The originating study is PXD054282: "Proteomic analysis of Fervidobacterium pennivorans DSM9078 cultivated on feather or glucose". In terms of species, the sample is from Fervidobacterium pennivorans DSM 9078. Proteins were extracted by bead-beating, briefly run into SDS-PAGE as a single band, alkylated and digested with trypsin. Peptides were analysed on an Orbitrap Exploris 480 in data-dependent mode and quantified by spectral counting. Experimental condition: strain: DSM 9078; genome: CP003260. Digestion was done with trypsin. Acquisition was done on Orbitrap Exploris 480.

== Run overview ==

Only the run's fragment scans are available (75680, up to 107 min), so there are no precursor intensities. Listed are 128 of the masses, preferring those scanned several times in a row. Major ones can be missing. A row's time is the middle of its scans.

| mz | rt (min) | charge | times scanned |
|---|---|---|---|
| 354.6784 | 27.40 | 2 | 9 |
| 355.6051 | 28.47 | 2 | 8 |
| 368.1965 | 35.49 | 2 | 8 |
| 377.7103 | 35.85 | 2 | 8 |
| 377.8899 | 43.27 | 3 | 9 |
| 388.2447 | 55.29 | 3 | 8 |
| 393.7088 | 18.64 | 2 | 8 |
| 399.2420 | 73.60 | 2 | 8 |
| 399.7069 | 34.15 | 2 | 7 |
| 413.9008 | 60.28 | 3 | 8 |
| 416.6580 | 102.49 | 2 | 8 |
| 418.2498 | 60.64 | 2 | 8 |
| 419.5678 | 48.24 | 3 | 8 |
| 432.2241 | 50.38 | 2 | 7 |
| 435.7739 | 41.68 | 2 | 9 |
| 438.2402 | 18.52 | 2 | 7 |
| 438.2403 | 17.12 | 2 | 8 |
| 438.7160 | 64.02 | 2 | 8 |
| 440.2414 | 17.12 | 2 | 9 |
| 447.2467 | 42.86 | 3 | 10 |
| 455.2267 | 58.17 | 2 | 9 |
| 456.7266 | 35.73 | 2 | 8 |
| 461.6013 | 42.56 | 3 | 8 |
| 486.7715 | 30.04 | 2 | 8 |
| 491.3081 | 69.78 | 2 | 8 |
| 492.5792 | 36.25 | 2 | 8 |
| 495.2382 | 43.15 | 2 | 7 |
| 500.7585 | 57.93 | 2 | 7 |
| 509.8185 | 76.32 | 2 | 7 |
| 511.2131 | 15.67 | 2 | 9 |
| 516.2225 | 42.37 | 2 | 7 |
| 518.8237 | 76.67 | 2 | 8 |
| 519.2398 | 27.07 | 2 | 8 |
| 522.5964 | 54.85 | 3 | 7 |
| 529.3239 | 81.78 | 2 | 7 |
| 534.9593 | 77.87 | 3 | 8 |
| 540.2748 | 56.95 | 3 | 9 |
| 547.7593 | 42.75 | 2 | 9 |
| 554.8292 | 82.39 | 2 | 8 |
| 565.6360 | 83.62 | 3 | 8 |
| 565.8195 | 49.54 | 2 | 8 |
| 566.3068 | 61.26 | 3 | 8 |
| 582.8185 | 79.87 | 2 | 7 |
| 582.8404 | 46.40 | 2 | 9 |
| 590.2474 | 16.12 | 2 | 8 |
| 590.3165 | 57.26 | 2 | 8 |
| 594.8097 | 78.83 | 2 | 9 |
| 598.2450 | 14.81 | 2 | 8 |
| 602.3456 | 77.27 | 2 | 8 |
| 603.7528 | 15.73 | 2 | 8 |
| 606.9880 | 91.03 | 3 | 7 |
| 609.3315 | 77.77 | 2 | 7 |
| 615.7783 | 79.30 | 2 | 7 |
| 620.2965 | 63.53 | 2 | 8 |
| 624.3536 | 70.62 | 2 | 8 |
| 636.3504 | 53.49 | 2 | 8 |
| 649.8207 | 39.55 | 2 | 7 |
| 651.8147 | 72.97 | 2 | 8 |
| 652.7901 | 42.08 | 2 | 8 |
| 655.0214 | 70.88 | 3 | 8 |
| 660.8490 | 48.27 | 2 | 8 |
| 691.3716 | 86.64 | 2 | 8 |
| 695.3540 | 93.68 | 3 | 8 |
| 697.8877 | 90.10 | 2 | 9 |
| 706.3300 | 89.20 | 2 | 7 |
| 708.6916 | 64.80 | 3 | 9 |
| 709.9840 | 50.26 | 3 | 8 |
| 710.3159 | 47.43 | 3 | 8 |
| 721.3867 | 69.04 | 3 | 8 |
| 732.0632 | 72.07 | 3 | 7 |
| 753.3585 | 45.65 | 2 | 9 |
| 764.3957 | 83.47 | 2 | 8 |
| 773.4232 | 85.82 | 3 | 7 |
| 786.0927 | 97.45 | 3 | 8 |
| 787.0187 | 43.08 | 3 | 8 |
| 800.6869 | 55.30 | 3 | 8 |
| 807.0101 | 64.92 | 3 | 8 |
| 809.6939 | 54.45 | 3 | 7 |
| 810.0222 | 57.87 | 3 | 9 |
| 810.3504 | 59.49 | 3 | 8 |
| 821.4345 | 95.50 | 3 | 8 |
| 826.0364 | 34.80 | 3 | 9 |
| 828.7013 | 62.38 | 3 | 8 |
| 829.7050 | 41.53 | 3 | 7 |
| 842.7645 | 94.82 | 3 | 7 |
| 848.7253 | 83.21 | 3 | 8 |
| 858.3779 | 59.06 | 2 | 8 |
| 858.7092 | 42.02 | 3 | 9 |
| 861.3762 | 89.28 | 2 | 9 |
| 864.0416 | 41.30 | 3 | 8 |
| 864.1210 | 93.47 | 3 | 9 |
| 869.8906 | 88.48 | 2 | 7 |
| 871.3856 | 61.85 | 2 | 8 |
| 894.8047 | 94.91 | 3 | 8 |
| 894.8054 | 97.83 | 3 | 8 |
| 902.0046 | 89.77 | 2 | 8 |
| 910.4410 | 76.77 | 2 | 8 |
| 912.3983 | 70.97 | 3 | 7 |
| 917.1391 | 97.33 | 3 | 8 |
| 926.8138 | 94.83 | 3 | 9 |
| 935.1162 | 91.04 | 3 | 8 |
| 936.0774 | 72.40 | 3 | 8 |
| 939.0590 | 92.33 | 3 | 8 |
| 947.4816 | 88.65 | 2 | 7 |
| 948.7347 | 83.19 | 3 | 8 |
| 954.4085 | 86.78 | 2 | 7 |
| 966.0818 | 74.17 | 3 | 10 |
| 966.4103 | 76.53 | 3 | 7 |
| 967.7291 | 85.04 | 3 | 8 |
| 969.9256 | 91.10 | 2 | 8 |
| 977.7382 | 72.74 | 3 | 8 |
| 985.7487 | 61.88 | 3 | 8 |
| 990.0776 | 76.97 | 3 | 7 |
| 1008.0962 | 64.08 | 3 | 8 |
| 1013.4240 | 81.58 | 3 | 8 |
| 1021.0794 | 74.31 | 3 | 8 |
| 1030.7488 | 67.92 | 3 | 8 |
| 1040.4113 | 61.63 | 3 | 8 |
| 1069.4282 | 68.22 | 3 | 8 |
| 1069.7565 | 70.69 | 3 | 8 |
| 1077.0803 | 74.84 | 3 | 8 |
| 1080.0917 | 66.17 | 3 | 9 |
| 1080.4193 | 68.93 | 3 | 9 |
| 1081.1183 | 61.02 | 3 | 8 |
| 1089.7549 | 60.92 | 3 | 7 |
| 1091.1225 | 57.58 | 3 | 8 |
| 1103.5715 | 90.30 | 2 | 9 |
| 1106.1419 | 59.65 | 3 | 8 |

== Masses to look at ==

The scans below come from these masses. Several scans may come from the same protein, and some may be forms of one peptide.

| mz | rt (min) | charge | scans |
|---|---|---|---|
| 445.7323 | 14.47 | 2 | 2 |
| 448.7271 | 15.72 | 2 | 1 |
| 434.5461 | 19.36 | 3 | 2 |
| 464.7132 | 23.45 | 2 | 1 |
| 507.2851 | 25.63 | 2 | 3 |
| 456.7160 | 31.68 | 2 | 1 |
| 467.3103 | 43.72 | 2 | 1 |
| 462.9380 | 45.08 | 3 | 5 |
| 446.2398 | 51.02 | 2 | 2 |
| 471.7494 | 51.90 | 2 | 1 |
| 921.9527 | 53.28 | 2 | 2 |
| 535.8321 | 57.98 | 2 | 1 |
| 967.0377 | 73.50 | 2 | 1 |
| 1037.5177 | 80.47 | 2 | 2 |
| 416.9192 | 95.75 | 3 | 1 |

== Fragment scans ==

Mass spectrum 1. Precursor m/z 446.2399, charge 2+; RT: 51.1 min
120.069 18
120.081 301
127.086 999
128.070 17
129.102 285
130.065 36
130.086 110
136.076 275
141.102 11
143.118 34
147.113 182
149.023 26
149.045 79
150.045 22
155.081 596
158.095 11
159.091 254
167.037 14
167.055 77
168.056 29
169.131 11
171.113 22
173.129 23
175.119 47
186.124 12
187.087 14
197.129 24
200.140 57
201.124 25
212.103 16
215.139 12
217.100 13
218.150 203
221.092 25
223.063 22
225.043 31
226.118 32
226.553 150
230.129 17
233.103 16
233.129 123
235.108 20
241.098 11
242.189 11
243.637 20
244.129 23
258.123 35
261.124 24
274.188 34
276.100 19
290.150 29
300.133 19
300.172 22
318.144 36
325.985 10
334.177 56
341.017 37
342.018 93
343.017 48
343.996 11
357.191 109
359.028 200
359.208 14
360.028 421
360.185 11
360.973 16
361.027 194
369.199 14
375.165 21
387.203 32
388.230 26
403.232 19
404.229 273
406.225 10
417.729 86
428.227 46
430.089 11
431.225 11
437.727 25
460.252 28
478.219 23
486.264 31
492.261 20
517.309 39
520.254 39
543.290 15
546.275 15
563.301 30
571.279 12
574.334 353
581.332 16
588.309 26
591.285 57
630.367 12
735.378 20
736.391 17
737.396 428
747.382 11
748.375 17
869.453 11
Labelled peaks:
mz,ion
147.113,y1
218.150,y2
404.229,y3
517.309,y4
574.334,y5
737.396,y6
369.199,y6^2+
417.729,y7^2+
155.081,b2
318.144,b3
375.165,b4
129.102,y1-H2O
130.086,y1-NH3
200.140,y2-H2O
201.124,y2-NH3
387.203,y3-NH3
300.133,b3-H2O
127.086,a2
290.150,a3
437.727,parent-NH3^2+
143.118,internal-GI-CO
171.113,internal-GI
221.092,internal-YG
230.129,internal-WA-CO
233.129,internal-PY-CO
258.123,internal-WA
261.124,internal-PY
300.172,internal-IW
334.177,internal-YGI
357.191,internal-GIW
428.227,internal-GIWA
431.225,internal-PYGI
520.254,internal-YGIW
136.076,imm. Y
159.091,imm. W
Top candidate: GPYGIWAK [99%]
Source protein: Uncharacterized protein (Ferpe_0022, H9U9J2)

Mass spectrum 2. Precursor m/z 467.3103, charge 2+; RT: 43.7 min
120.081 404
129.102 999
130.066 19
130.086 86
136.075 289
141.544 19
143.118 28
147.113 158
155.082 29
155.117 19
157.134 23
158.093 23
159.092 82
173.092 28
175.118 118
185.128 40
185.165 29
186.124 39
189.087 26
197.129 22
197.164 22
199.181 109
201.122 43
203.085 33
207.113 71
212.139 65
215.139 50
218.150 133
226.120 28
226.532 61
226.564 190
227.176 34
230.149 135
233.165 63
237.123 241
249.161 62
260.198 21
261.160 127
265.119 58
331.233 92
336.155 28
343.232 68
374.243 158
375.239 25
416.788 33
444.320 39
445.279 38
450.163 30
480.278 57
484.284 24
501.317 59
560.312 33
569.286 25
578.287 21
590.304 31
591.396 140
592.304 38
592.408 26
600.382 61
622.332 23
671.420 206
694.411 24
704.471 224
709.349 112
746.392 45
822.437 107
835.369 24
Labelled peaks:
mz,ion
147.113,y1
218.150,y2
331.233,y3
444.320,y4
591.396,y5
704.471,y6
416.788,y7^2+
230.149,b2
343.232,b3
129.102,y1-H2O
130.086,y1-NH3
201.122,y2-NH3
212.139,b2-H2O
374.243,internal-IFL
445.279,internal-FLIA
120.081,imm. F
Top candidate: TKIFLIAK [99%]
Source protein: Uncharacterized protein (Ferpe_0022, H9U9J2)
Probable second peptide in the scan: TYAVINVR, 2+, precursor 468.27. Ions: y1 175.118, b2 265.119, b3 336.155, y4 501.317, y5 600.382, y6 671.420

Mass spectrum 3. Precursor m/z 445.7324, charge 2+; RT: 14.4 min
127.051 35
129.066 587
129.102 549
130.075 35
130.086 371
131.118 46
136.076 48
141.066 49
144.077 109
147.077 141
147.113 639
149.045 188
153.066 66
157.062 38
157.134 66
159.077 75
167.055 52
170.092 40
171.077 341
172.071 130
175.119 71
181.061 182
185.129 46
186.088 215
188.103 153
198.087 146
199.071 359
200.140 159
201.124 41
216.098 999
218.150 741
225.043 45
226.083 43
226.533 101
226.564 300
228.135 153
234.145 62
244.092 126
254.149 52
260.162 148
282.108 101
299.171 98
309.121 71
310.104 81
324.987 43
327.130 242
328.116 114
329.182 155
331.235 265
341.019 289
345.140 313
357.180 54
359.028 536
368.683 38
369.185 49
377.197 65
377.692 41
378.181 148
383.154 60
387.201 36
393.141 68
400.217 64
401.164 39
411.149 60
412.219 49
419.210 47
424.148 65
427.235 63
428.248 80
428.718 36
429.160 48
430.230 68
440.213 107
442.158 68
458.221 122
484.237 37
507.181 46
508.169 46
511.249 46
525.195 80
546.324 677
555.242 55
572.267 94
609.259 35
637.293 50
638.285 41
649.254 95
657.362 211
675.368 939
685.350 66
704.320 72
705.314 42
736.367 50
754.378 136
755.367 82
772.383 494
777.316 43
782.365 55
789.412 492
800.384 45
Labelled peaks:
mz,ion
147.113,y1
218.150,y2
331.235,y3
546.324,y5
675.368,y6
789.412,y7
216.098,b2
345.140,b3
129.102,y1-H2O
130.086,y1-NH3
200.140,y2-H2O
201.124,y2-NH3
428.248,y4-NH3
657.362,y6-H2O
329.182,y6-H2O^2+
772.383,y7-NH3
198.087,b2-H2O
199.071,b2-NH3
327.130,b3-H2O
328.116,b3-NH3
429.160,b4-NH3
188.103,a2
157.134,internal-LA-CO
185.129,internal-LA
226.083,internal-NE-H2O
228.135,internal-NL
244.092,internal-NE
299.171,internal-NLA
400.217,internal-TNLA
458.221,internal-ETNL
Top candidate: TNETNLAK [99%]
Source protein: Uncharacterized protein (Ferpe_0022, H9U9J2)

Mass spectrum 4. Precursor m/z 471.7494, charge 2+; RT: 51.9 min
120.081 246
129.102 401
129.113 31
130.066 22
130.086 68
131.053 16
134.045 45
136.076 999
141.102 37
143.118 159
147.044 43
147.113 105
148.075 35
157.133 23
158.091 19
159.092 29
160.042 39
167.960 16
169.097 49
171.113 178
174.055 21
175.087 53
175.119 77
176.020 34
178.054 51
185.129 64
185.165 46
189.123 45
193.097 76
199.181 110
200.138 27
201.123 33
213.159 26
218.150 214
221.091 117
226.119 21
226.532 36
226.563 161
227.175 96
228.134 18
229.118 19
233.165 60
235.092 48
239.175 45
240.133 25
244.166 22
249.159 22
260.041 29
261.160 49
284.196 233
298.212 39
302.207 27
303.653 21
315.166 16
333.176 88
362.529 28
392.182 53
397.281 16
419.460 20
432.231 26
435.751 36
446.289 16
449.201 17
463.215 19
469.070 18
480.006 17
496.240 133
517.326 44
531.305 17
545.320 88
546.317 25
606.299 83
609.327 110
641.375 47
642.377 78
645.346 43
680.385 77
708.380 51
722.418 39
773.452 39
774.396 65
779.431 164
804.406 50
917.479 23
Labelled peaks:
mz,ion
147.113,y1
218.150,y2
333.176,y3
496.240,y4
609.327,y5
779.431,y7
221.091,b2
129.102,y1-H2O
130.086,y1-NH3
200.138,y2-H2O
201.123,y2-NH3
315.166,y3-H2O
193.097,a2
284.196,internal-GLL
392.182,internal-LYD
136.076,imm. Y
Top candidate: YGLLYDAK [99%]
Source protein: Uncharacterized protein (Ferpe_0022, H9U9J2)

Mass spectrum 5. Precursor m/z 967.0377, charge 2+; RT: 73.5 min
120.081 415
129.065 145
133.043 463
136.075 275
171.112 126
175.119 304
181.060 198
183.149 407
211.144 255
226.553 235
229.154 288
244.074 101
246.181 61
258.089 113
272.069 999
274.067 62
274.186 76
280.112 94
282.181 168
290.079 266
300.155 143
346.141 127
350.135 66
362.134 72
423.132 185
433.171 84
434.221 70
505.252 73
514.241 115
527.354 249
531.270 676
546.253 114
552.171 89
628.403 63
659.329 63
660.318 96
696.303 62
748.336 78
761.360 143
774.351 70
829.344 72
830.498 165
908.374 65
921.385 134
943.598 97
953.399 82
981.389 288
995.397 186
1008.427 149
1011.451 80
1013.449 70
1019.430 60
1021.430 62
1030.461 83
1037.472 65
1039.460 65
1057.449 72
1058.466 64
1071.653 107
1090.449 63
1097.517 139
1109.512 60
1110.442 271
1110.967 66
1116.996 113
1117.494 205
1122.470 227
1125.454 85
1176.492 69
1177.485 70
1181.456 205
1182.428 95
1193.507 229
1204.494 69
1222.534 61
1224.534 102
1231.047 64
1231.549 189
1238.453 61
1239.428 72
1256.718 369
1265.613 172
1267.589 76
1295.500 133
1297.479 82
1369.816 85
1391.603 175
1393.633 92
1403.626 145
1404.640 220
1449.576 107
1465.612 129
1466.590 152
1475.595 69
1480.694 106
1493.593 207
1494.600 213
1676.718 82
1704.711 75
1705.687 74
Labelled peaks:
mz,ion
246.181,y2
527.354,y5
628.403,y6
830.498,y8
1256.718,y12
1369.816,y13
171.112,b2
300.155,b3
229.154,y2-NH3
546.253,b5-H2O
136.075,imm. Y
Top candidate: LGEYTIGQQITTTPAIVK [90%]
Source protein: Uncharacterized protein (Ferpe_0022, H9U9J2)

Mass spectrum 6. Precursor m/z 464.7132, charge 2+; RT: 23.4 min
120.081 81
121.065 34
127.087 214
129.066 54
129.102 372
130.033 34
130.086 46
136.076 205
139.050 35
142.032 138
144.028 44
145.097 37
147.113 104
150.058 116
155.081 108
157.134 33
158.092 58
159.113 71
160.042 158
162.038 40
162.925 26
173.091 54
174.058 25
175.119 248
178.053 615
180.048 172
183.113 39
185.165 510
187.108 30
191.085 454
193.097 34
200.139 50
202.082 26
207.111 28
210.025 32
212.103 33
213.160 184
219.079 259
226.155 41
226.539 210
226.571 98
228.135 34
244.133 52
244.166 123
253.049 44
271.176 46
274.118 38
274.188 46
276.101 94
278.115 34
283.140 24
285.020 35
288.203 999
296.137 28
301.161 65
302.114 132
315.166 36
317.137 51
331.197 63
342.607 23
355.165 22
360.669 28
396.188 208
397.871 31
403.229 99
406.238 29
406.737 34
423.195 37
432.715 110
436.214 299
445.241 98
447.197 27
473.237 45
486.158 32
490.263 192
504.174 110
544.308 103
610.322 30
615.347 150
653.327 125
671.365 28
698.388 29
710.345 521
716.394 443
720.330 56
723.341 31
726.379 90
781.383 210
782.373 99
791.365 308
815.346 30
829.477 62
Labelled peaks:
mz,ion
175.119,y1
288.203,y2
403.229,y3
490.263,y4
653.327,y5
710.345,y6
781.383,y7
219.079,b2
276.101,b3
158.092,y1-NH3
271.176,y2-NH3
473.237,y4-NH3
155.081,b2-CH4SO
212.103,b3-CH4SO
191.085,a2
432.715,parent-CH4SO^2+
136.076,imm. Y
Top candidate: M(+15.99)AGYSDLR [99%]
Source protein: ABC-type dipeptide/oligopeptide/nickel transport system, permease component (Ferpe_0407, H9UAK4)

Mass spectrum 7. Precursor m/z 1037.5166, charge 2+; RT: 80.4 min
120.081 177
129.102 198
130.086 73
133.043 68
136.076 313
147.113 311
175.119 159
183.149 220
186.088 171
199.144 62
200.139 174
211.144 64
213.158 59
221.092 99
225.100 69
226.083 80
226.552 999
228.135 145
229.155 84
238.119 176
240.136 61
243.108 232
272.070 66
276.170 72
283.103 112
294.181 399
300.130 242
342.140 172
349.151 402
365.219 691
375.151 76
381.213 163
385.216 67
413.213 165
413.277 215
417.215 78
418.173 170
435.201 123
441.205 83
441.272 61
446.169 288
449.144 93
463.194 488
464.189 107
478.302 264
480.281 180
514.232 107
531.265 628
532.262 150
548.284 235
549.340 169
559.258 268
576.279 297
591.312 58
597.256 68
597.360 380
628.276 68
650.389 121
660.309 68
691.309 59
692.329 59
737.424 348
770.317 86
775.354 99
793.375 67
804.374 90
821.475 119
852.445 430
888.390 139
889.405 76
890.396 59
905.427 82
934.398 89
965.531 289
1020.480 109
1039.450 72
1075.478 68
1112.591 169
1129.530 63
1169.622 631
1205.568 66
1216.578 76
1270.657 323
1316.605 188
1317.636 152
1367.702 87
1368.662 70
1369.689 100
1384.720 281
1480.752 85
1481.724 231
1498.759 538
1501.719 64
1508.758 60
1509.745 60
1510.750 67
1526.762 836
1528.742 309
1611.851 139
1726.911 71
Labelled peaks:
mz,ion
147.113,y1
294.181,y2
365.219,y3
478.302,y4
549.340,y5
650.389,y6
737.424,y7
852.445,y8
965.531,y9
1112.591,y10
1169.622,y11
1270.657,y12
1384.720,y13
1498.759,y14
1611.851,y15
221.092,b2
349.151,b3
463.194,b4
576.279,b5
129.102,y1-H2O
130.086,y1-NH3
276.170,y2-H2O
548.284,y10-NH3^2+
1480.752,y14-H2O
1481.724,y14-NH3
446.169,b4-NH3
888.390,b8-NH3
1205.568,b11-NH3
435.201,a4
186.088,internal-GQ
200.139,internal-NI-CO
228.135,internal-NI
243.108,internal-QN
300.130,internal-GQN
375.151,internal-DSTA
413.213,internal-GQNI
120.081,imm. F
136.076,imm. Y
Top candidate: YGQNINNTGFIDSTAIAFK [99%]
Source protein: Uncharacterized protein (Ferpe_0022, H9U9J2)

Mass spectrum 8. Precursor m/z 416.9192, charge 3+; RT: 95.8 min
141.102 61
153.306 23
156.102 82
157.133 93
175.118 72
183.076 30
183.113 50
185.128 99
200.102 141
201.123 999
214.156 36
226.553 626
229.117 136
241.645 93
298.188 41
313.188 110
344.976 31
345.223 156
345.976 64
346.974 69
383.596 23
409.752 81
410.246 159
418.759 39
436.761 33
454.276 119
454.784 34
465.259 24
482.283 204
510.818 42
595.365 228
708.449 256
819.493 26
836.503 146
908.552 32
Labelled peaks:
mz,ion
175.118,y1
345.223,y3
482.283,y4
241.645,y4^2+
595.365,y5
298.188,y5^2+
708.449,y6
836.503,y7
418.759,y7^2+
454.276,y8^2+
510.818,y9^2+
229.117,b2
465.259,y4-NH3
410.246,y7-NH3^2+
201.123,a2
157.133,internal-LA-CO
185.128,internal-LA
200.102,internal-AQ
313.188,internal-LAQ
Top candidate: DILAQLLHGIR [99%]
Source protein: ABC-type dipeptide/oligopeptide/nickel transport system, permease component (Ferpe_0407, H9UAK4)

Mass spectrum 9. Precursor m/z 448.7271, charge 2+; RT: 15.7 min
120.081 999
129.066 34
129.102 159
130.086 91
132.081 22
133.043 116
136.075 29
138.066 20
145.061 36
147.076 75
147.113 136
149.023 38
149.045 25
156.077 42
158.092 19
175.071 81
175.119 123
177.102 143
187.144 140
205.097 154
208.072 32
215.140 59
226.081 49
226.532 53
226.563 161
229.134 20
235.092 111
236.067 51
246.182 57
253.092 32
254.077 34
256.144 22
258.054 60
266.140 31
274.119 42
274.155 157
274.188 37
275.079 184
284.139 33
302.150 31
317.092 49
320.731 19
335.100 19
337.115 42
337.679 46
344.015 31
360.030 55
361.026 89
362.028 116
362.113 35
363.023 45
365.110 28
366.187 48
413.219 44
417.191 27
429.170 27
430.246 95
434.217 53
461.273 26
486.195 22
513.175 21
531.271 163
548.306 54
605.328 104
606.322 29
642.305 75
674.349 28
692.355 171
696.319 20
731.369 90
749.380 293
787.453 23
Labelled peaks:
mz,ion
147.113,y1
246.182,y2
461.273,y5
548.306,y6
605.328,y7
692.355,y8
749.380,y9
205.097,b2
129.102,y1-H2O
130.086,y1-NH3
266.140,y6-NH3^2+
674.349,y8-H2O
337.679,y8-H2O^2+
731.369,y9-H2O
366.187,y9-H2O^2+
274.119,b3-H2O
177.102,a2
145.061,internal-GS
120.081,imm. F
Top candidate: FGSGSGGTVK [99%]
Source protein: Uncharacterized protein (Ferpe_0022, H9U9J2)

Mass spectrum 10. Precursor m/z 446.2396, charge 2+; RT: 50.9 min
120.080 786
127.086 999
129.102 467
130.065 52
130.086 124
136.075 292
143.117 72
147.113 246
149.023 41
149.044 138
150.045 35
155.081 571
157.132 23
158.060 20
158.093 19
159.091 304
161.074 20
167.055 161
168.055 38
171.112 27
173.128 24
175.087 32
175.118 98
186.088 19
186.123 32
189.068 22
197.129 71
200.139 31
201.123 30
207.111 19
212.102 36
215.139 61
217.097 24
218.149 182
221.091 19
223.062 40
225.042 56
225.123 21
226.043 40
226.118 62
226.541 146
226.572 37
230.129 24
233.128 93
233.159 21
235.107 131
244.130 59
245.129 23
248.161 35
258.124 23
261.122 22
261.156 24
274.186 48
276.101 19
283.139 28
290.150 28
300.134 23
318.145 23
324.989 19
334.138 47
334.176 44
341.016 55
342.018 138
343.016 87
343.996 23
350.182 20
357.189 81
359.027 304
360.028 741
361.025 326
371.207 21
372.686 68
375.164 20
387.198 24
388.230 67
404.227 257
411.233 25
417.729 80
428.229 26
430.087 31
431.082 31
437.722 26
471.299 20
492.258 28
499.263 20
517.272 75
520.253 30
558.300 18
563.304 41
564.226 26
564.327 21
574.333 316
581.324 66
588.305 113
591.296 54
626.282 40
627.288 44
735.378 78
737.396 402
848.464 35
The same precursor as scan 1 and at about the same time. The peaks in common include scan 1's b3, b4, y1, y2, y3, y5, y6 and y7^2+.
Labelled peaks:
mz,ion
147.113,y1
218.149,y2
404.227,y3
574.333,y5
737.396,y6
417.729,y7^2+
155.081,b2
318.145,b3
375.164,b4
129.102,y1-H2O
130.086,y1-NH3
200.139,y2-H2O
201.123,y2-NH3
387.198,y3-NH3
300.134,b3-H2O
127.086,a2
290.150,a3
437.722,parent-NH3^2+
334.176,internal-YGI
357.189,internal-GIW
371.207,internal-IWA
428.229,internal-GIWA
520.253,internal-YGIW
136.075,imm. Y
159.091,imm. W
Top candidate: GPYGIWAK [99%]
Source protein: Uncharacterized protein (Ferpe_0022, H9U9J2)
Probable second peptide in the scan: EIDKIFAENVR, 3+, precursor 445.24. Ions: y1 175.118, y2 274.186, y3 388.230, y4 517.272, y5 588.305, y6 735.378, y7 848.464

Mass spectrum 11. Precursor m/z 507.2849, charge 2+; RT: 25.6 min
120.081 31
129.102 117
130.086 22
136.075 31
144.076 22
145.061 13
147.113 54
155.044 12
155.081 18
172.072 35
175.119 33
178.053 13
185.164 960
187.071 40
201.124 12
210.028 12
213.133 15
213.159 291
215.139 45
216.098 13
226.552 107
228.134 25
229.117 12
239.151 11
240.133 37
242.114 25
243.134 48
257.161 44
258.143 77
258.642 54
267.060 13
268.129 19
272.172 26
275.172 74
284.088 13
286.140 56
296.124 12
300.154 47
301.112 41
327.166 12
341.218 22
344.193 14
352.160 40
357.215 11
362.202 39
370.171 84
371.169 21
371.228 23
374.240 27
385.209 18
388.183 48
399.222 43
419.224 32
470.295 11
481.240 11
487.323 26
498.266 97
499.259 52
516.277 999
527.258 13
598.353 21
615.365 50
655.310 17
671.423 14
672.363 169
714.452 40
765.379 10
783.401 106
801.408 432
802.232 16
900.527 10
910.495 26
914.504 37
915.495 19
Labelled peaks:
mz,ion
147.113,y1
275.172,y2
362.202,y3
419.224,y4
516.277,y5
258.642,y5^2+
672.363,y7
801.408,y8
213.159,b2
399.222,b4
129.102,y1-H2O
130.086,y1-NH3
257.161,y2-H2O
258.143,y2-NH3
344.193,y3-H2O
498.266,y5-H2O
783.401,y8-H2O
185.164,a2
371.228,a4
145.061,internal-GS
155.081,internal-PG
187.071,internal-EG
215.139,internal-IE-CO
216.098,internal-SQ
242.114,internal-PGS
243.134,internal-IE
268.129,internal-EGV-H2O
286.140,internal-EGV
300.154,internal-IEG
370.171,internal-PGSQ
Top candidate: VIEGVPGSQK [99%]
Source protein: Uncharacterized protein (Ferpe_0022, H9U9J2)

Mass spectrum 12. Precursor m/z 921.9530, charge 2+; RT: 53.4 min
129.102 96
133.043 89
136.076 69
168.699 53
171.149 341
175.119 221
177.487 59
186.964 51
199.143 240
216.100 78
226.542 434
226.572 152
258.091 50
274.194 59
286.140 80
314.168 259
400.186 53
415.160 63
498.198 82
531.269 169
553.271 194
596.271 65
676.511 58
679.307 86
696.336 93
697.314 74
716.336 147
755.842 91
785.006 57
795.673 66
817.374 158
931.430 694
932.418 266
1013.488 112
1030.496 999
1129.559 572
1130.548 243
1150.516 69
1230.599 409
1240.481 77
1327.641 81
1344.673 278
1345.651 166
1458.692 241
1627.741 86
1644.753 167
Labelled peaks:
mz,ion
175.119,y1
553.271,y4
716.336,y5
817.374,y6
931.430,y7
1030.496,y8
1129.559,y9
1230.599,y10
1344.673,y11
1458.692,y12
1644.753,y14
199.143,b2
314.168,b3
1013.488,y8-NH3
1327.641,y11-NH3
1627.741,y14-NH3
596.271,b6-NH3
696.336,b7-H2O
697.314,b7-NH3
171.149,a2
286.140,internal-VDA
136.076,imm. Y
Top candidate: VVDANNTVVNTYTNYR [99%]
Source protein: Uncharacterized protein (Ferpe_0022, H9U9J2)

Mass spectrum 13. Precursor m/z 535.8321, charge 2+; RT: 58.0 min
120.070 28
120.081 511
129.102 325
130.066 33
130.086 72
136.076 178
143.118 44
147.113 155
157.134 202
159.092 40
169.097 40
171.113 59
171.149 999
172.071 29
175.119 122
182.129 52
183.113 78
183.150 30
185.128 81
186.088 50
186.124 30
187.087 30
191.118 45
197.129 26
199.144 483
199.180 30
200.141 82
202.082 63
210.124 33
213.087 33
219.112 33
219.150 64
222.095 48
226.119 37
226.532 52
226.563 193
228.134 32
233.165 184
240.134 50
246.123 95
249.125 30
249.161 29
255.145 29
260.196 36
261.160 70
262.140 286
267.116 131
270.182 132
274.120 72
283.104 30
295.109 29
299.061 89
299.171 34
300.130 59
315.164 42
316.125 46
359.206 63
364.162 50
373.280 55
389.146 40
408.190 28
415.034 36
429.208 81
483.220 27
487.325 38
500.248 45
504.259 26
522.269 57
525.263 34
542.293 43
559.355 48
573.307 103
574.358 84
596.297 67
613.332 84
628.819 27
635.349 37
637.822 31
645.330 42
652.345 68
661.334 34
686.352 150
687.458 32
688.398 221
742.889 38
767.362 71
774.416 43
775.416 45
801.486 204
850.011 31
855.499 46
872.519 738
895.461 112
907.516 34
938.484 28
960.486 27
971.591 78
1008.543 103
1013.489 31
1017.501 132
Labelled peaks:
mz,ion
147.113,y1
260.196,y2
373.280,y3
487.325,y4
574.358,y5
688.398,y6
801.486,y7
872.519,y8
971.591,y9
199.144,b2
270.182,b3
129.102,y1-H2O
130.086,y1-NH3
855.499,y8-NH3
907.516,b9-NH3
171.149,a2
299.171,internal-ALN
315.164,internal-LNS
316.125,internal-NSN
429.208,internal-LNSN
Top candidate: VVALNSNLLK [99%]
Source protein: Uncharacterized protein (Ferpe_0022, H9U9J2)

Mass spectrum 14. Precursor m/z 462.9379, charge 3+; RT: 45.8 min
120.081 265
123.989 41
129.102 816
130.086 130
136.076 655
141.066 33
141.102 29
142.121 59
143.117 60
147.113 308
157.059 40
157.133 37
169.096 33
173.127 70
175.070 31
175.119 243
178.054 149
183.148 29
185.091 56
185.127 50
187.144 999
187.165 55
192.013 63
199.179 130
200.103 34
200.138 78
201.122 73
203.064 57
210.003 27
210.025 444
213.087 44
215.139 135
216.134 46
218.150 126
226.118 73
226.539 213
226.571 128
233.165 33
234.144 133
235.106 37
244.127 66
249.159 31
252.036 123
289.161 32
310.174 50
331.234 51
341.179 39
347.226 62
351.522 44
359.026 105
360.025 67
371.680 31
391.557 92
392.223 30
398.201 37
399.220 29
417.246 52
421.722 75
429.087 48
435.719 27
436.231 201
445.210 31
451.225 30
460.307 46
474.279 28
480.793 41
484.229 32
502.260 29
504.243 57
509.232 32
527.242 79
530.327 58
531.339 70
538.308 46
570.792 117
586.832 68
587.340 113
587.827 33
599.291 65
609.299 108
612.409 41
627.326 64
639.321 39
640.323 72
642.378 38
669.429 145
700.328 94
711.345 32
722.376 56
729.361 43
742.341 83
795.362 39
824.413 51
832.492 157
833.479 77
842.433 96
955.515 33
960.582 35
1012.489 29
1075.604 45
Labelled peaks:
mz,ion
147.113,y1
218.150,y2
331.234,y3
612.409,y6
669.429,y7
832.492,y8
960.582,y9
480.793,y9^2+
1075.604,y10
538.308,y10^2+
586.832,y11^2+
215.139,b2
129.102,y1-H2O
130.086,y1-NH3
200.138,y2-H2O
201.122,y2-NH3
187.144,a2
226.118,internal-GPA
341.179,internal-PDK
504.243,internal-PDKY
136.076,imm. Y
Top candidate: TIPDKYGPAIIAK [99%]
Source protein: Uncharacterized protein (Ferpe_0022, H9U9J2)

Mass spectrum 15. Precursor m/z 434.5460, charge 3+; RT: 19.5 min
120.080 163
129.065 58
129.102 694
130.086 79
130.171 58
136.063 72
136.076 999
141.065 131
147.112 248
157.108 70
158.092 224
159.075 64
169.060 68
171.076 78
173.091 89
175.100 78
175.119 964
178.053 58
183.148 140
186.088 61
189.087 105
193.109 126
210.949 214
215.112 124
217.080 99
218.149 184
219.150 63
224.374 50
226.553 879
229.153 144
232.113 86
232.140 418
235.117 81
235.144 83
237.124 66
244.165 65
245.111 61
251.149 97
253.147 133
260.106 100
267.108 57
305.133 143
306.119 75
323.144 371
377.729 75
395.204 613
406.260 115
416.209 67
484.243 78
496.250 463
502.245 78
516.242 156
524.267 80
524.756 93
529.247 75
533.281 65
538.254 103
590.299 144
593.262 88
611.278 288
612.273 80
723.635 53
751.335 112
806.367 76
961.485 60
Labelled peaks:
mz,ion
175.119,y1
232.140,y2
395.204,y3
496.250,y4
611.278,y5
186.088,b2
323.144,b3
533.281,b5
590.299,b6
806.367,b8
157.108,y1-H2O
215.112,y2-NH3
593.262,y5-H2O
751.335,y7-H2O
169.060,b2-NH3
305.133,b3-H2O
306.119,b3-NH3
158.092,a2
141.065,internal-GT-H2O
159.075,internal-GT
189.087,internal-TD-CO
217.080,internal-TD
235.117,internal-HP
484.243,internal-PLGTD
136.076,imm. Y
Top candidate: ANHPLGTDTYGR [99%]
Source protein: ABC-type dipeptide/oligopeptide/nickel transport system, permease component (Ferpe_0407, H9UAK4)

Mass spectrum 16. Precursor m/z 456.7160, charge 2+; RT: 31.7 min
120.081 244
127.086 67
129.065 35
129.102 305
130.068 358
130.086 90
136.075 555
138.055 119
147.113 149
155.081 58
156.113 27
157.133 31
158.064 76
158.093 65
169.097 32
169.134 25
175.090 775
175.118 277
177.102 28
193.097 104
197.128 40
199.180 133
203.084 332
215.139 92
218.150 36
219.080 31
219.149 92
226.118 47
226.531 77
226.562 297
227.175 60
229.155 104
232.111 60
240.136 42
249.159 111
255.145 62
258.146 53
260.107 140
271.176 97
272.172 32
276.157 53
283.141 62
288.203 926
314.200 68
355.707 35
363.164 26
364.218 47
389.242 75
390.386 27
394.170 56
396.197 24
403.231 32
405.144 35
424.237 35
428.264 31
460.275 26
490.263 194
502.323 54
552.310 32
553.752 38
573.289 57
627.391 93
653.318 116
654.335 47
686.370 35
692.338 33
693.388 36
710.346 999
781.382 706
Against scan 6, the neutral mass is about 15.99 Da lighter. The peaks in common include scan 6's y1, y2, y3, y4, y5, y6 and y7. Shifted by that mass: that scan's b2 to 203.084, b3 to 260.107.
Labelled peaks:
mz,ion
175.118,y1
288.203,y2
403.231,y3
490.263,y4
653.318,y5
710.346,y6
781.382,y7
203.084,b2
260.107,b3
158.093,y1-NH3
271.176,y2-NH3
692.338,y6-H2O
175.090,a2
232.111,a3
129.065,internal-AG
136.075,imm. Y
Top candidate: MAGYSDLR [99%]
Source protein: ABC-type dipeptide/oligopeptide/nickel transport system, permease component (Ferpe_0407, H9UAK4)

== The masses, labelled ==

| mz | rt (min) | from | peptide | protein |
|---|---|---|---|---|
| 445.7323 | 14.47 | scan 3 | TNETNLAK | Uncharacterized protein (H9U9J2) |
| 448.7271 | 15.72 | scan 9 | FGSGSGGTVK | Uncharacterized protein (H9U9J2) |
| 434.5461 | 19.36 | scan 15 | ANHPLGTDTYGR | ABC-type dipeptide/oligopeptide/nickel transport system, permease component (H9UAK4) |
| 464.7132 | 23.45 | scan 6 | M(+15.99)AGYSDLR | ABC-type dipeptide/oligopeptide/nickel transport system, permease component (H9UAK4) |
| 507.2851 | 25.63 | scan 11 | VIEGVPGSQK | Uncharacterized protein (H9U9J2) |
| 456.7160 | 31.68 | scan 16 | MAGYSDLR | ABC-type dipeptide/oligopeptide/nickel transport system, permease component (H9UAK4) |
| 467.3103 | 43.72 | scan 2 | TKIFLIAK | Uncharacterized protein (H9U9J2) |
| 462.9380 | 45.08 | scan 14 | TIPDKYGPAIIAK | Uncharacterized protein (H9U9J2) |
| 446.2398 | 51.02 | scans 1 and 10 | GPYGIWAK | Uncharacterized protein (H9U9J2) |
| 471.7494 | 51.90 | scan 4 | YGLLYDAK | Uncharacterized protein (H9U9J2) |
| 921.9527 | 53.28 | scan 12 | VVDANNTVVNTYTNYR | Uncharacterized protein (H9U9J2) |
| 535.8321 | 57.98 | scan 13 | VVALNSNLLK | Uncharacterized protein (H9U9J2) |
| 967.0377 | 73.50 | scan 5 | LGEYTIGQQITTTPAIVK | Uncharacterized protein (H9U9J2) |
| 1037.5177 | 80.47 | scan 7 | YGQNINNTGFIDSTAIAFK | Uncharacterized protein (H9U9J2) |
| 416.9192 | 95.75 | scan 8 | DILAQLLHGIR | ABC-type dipeptide/oligopeptide/nickel transport system, permease component (H9UAK4) |

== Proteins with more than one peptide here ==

- Scans 1, 2, 3, 4, 5, 7, 9, 10, 11, 12, 13 and 14: 11 peptides of Uncharacterized protein (Ferpe_0022, H9U9J2). These scans cover residues 40-52, 120-129, 287-314, 397-431 and 450-491 of its 892 residues.
- Scans 6, 8, 15 and 16: 3 peptides of ABC-type dipeptide/oligopeptide/nickel transport system, permease component (Ferpe_0407, H9UAK4). These scans cover residues 53-75 and 175-182 of its 280 residues.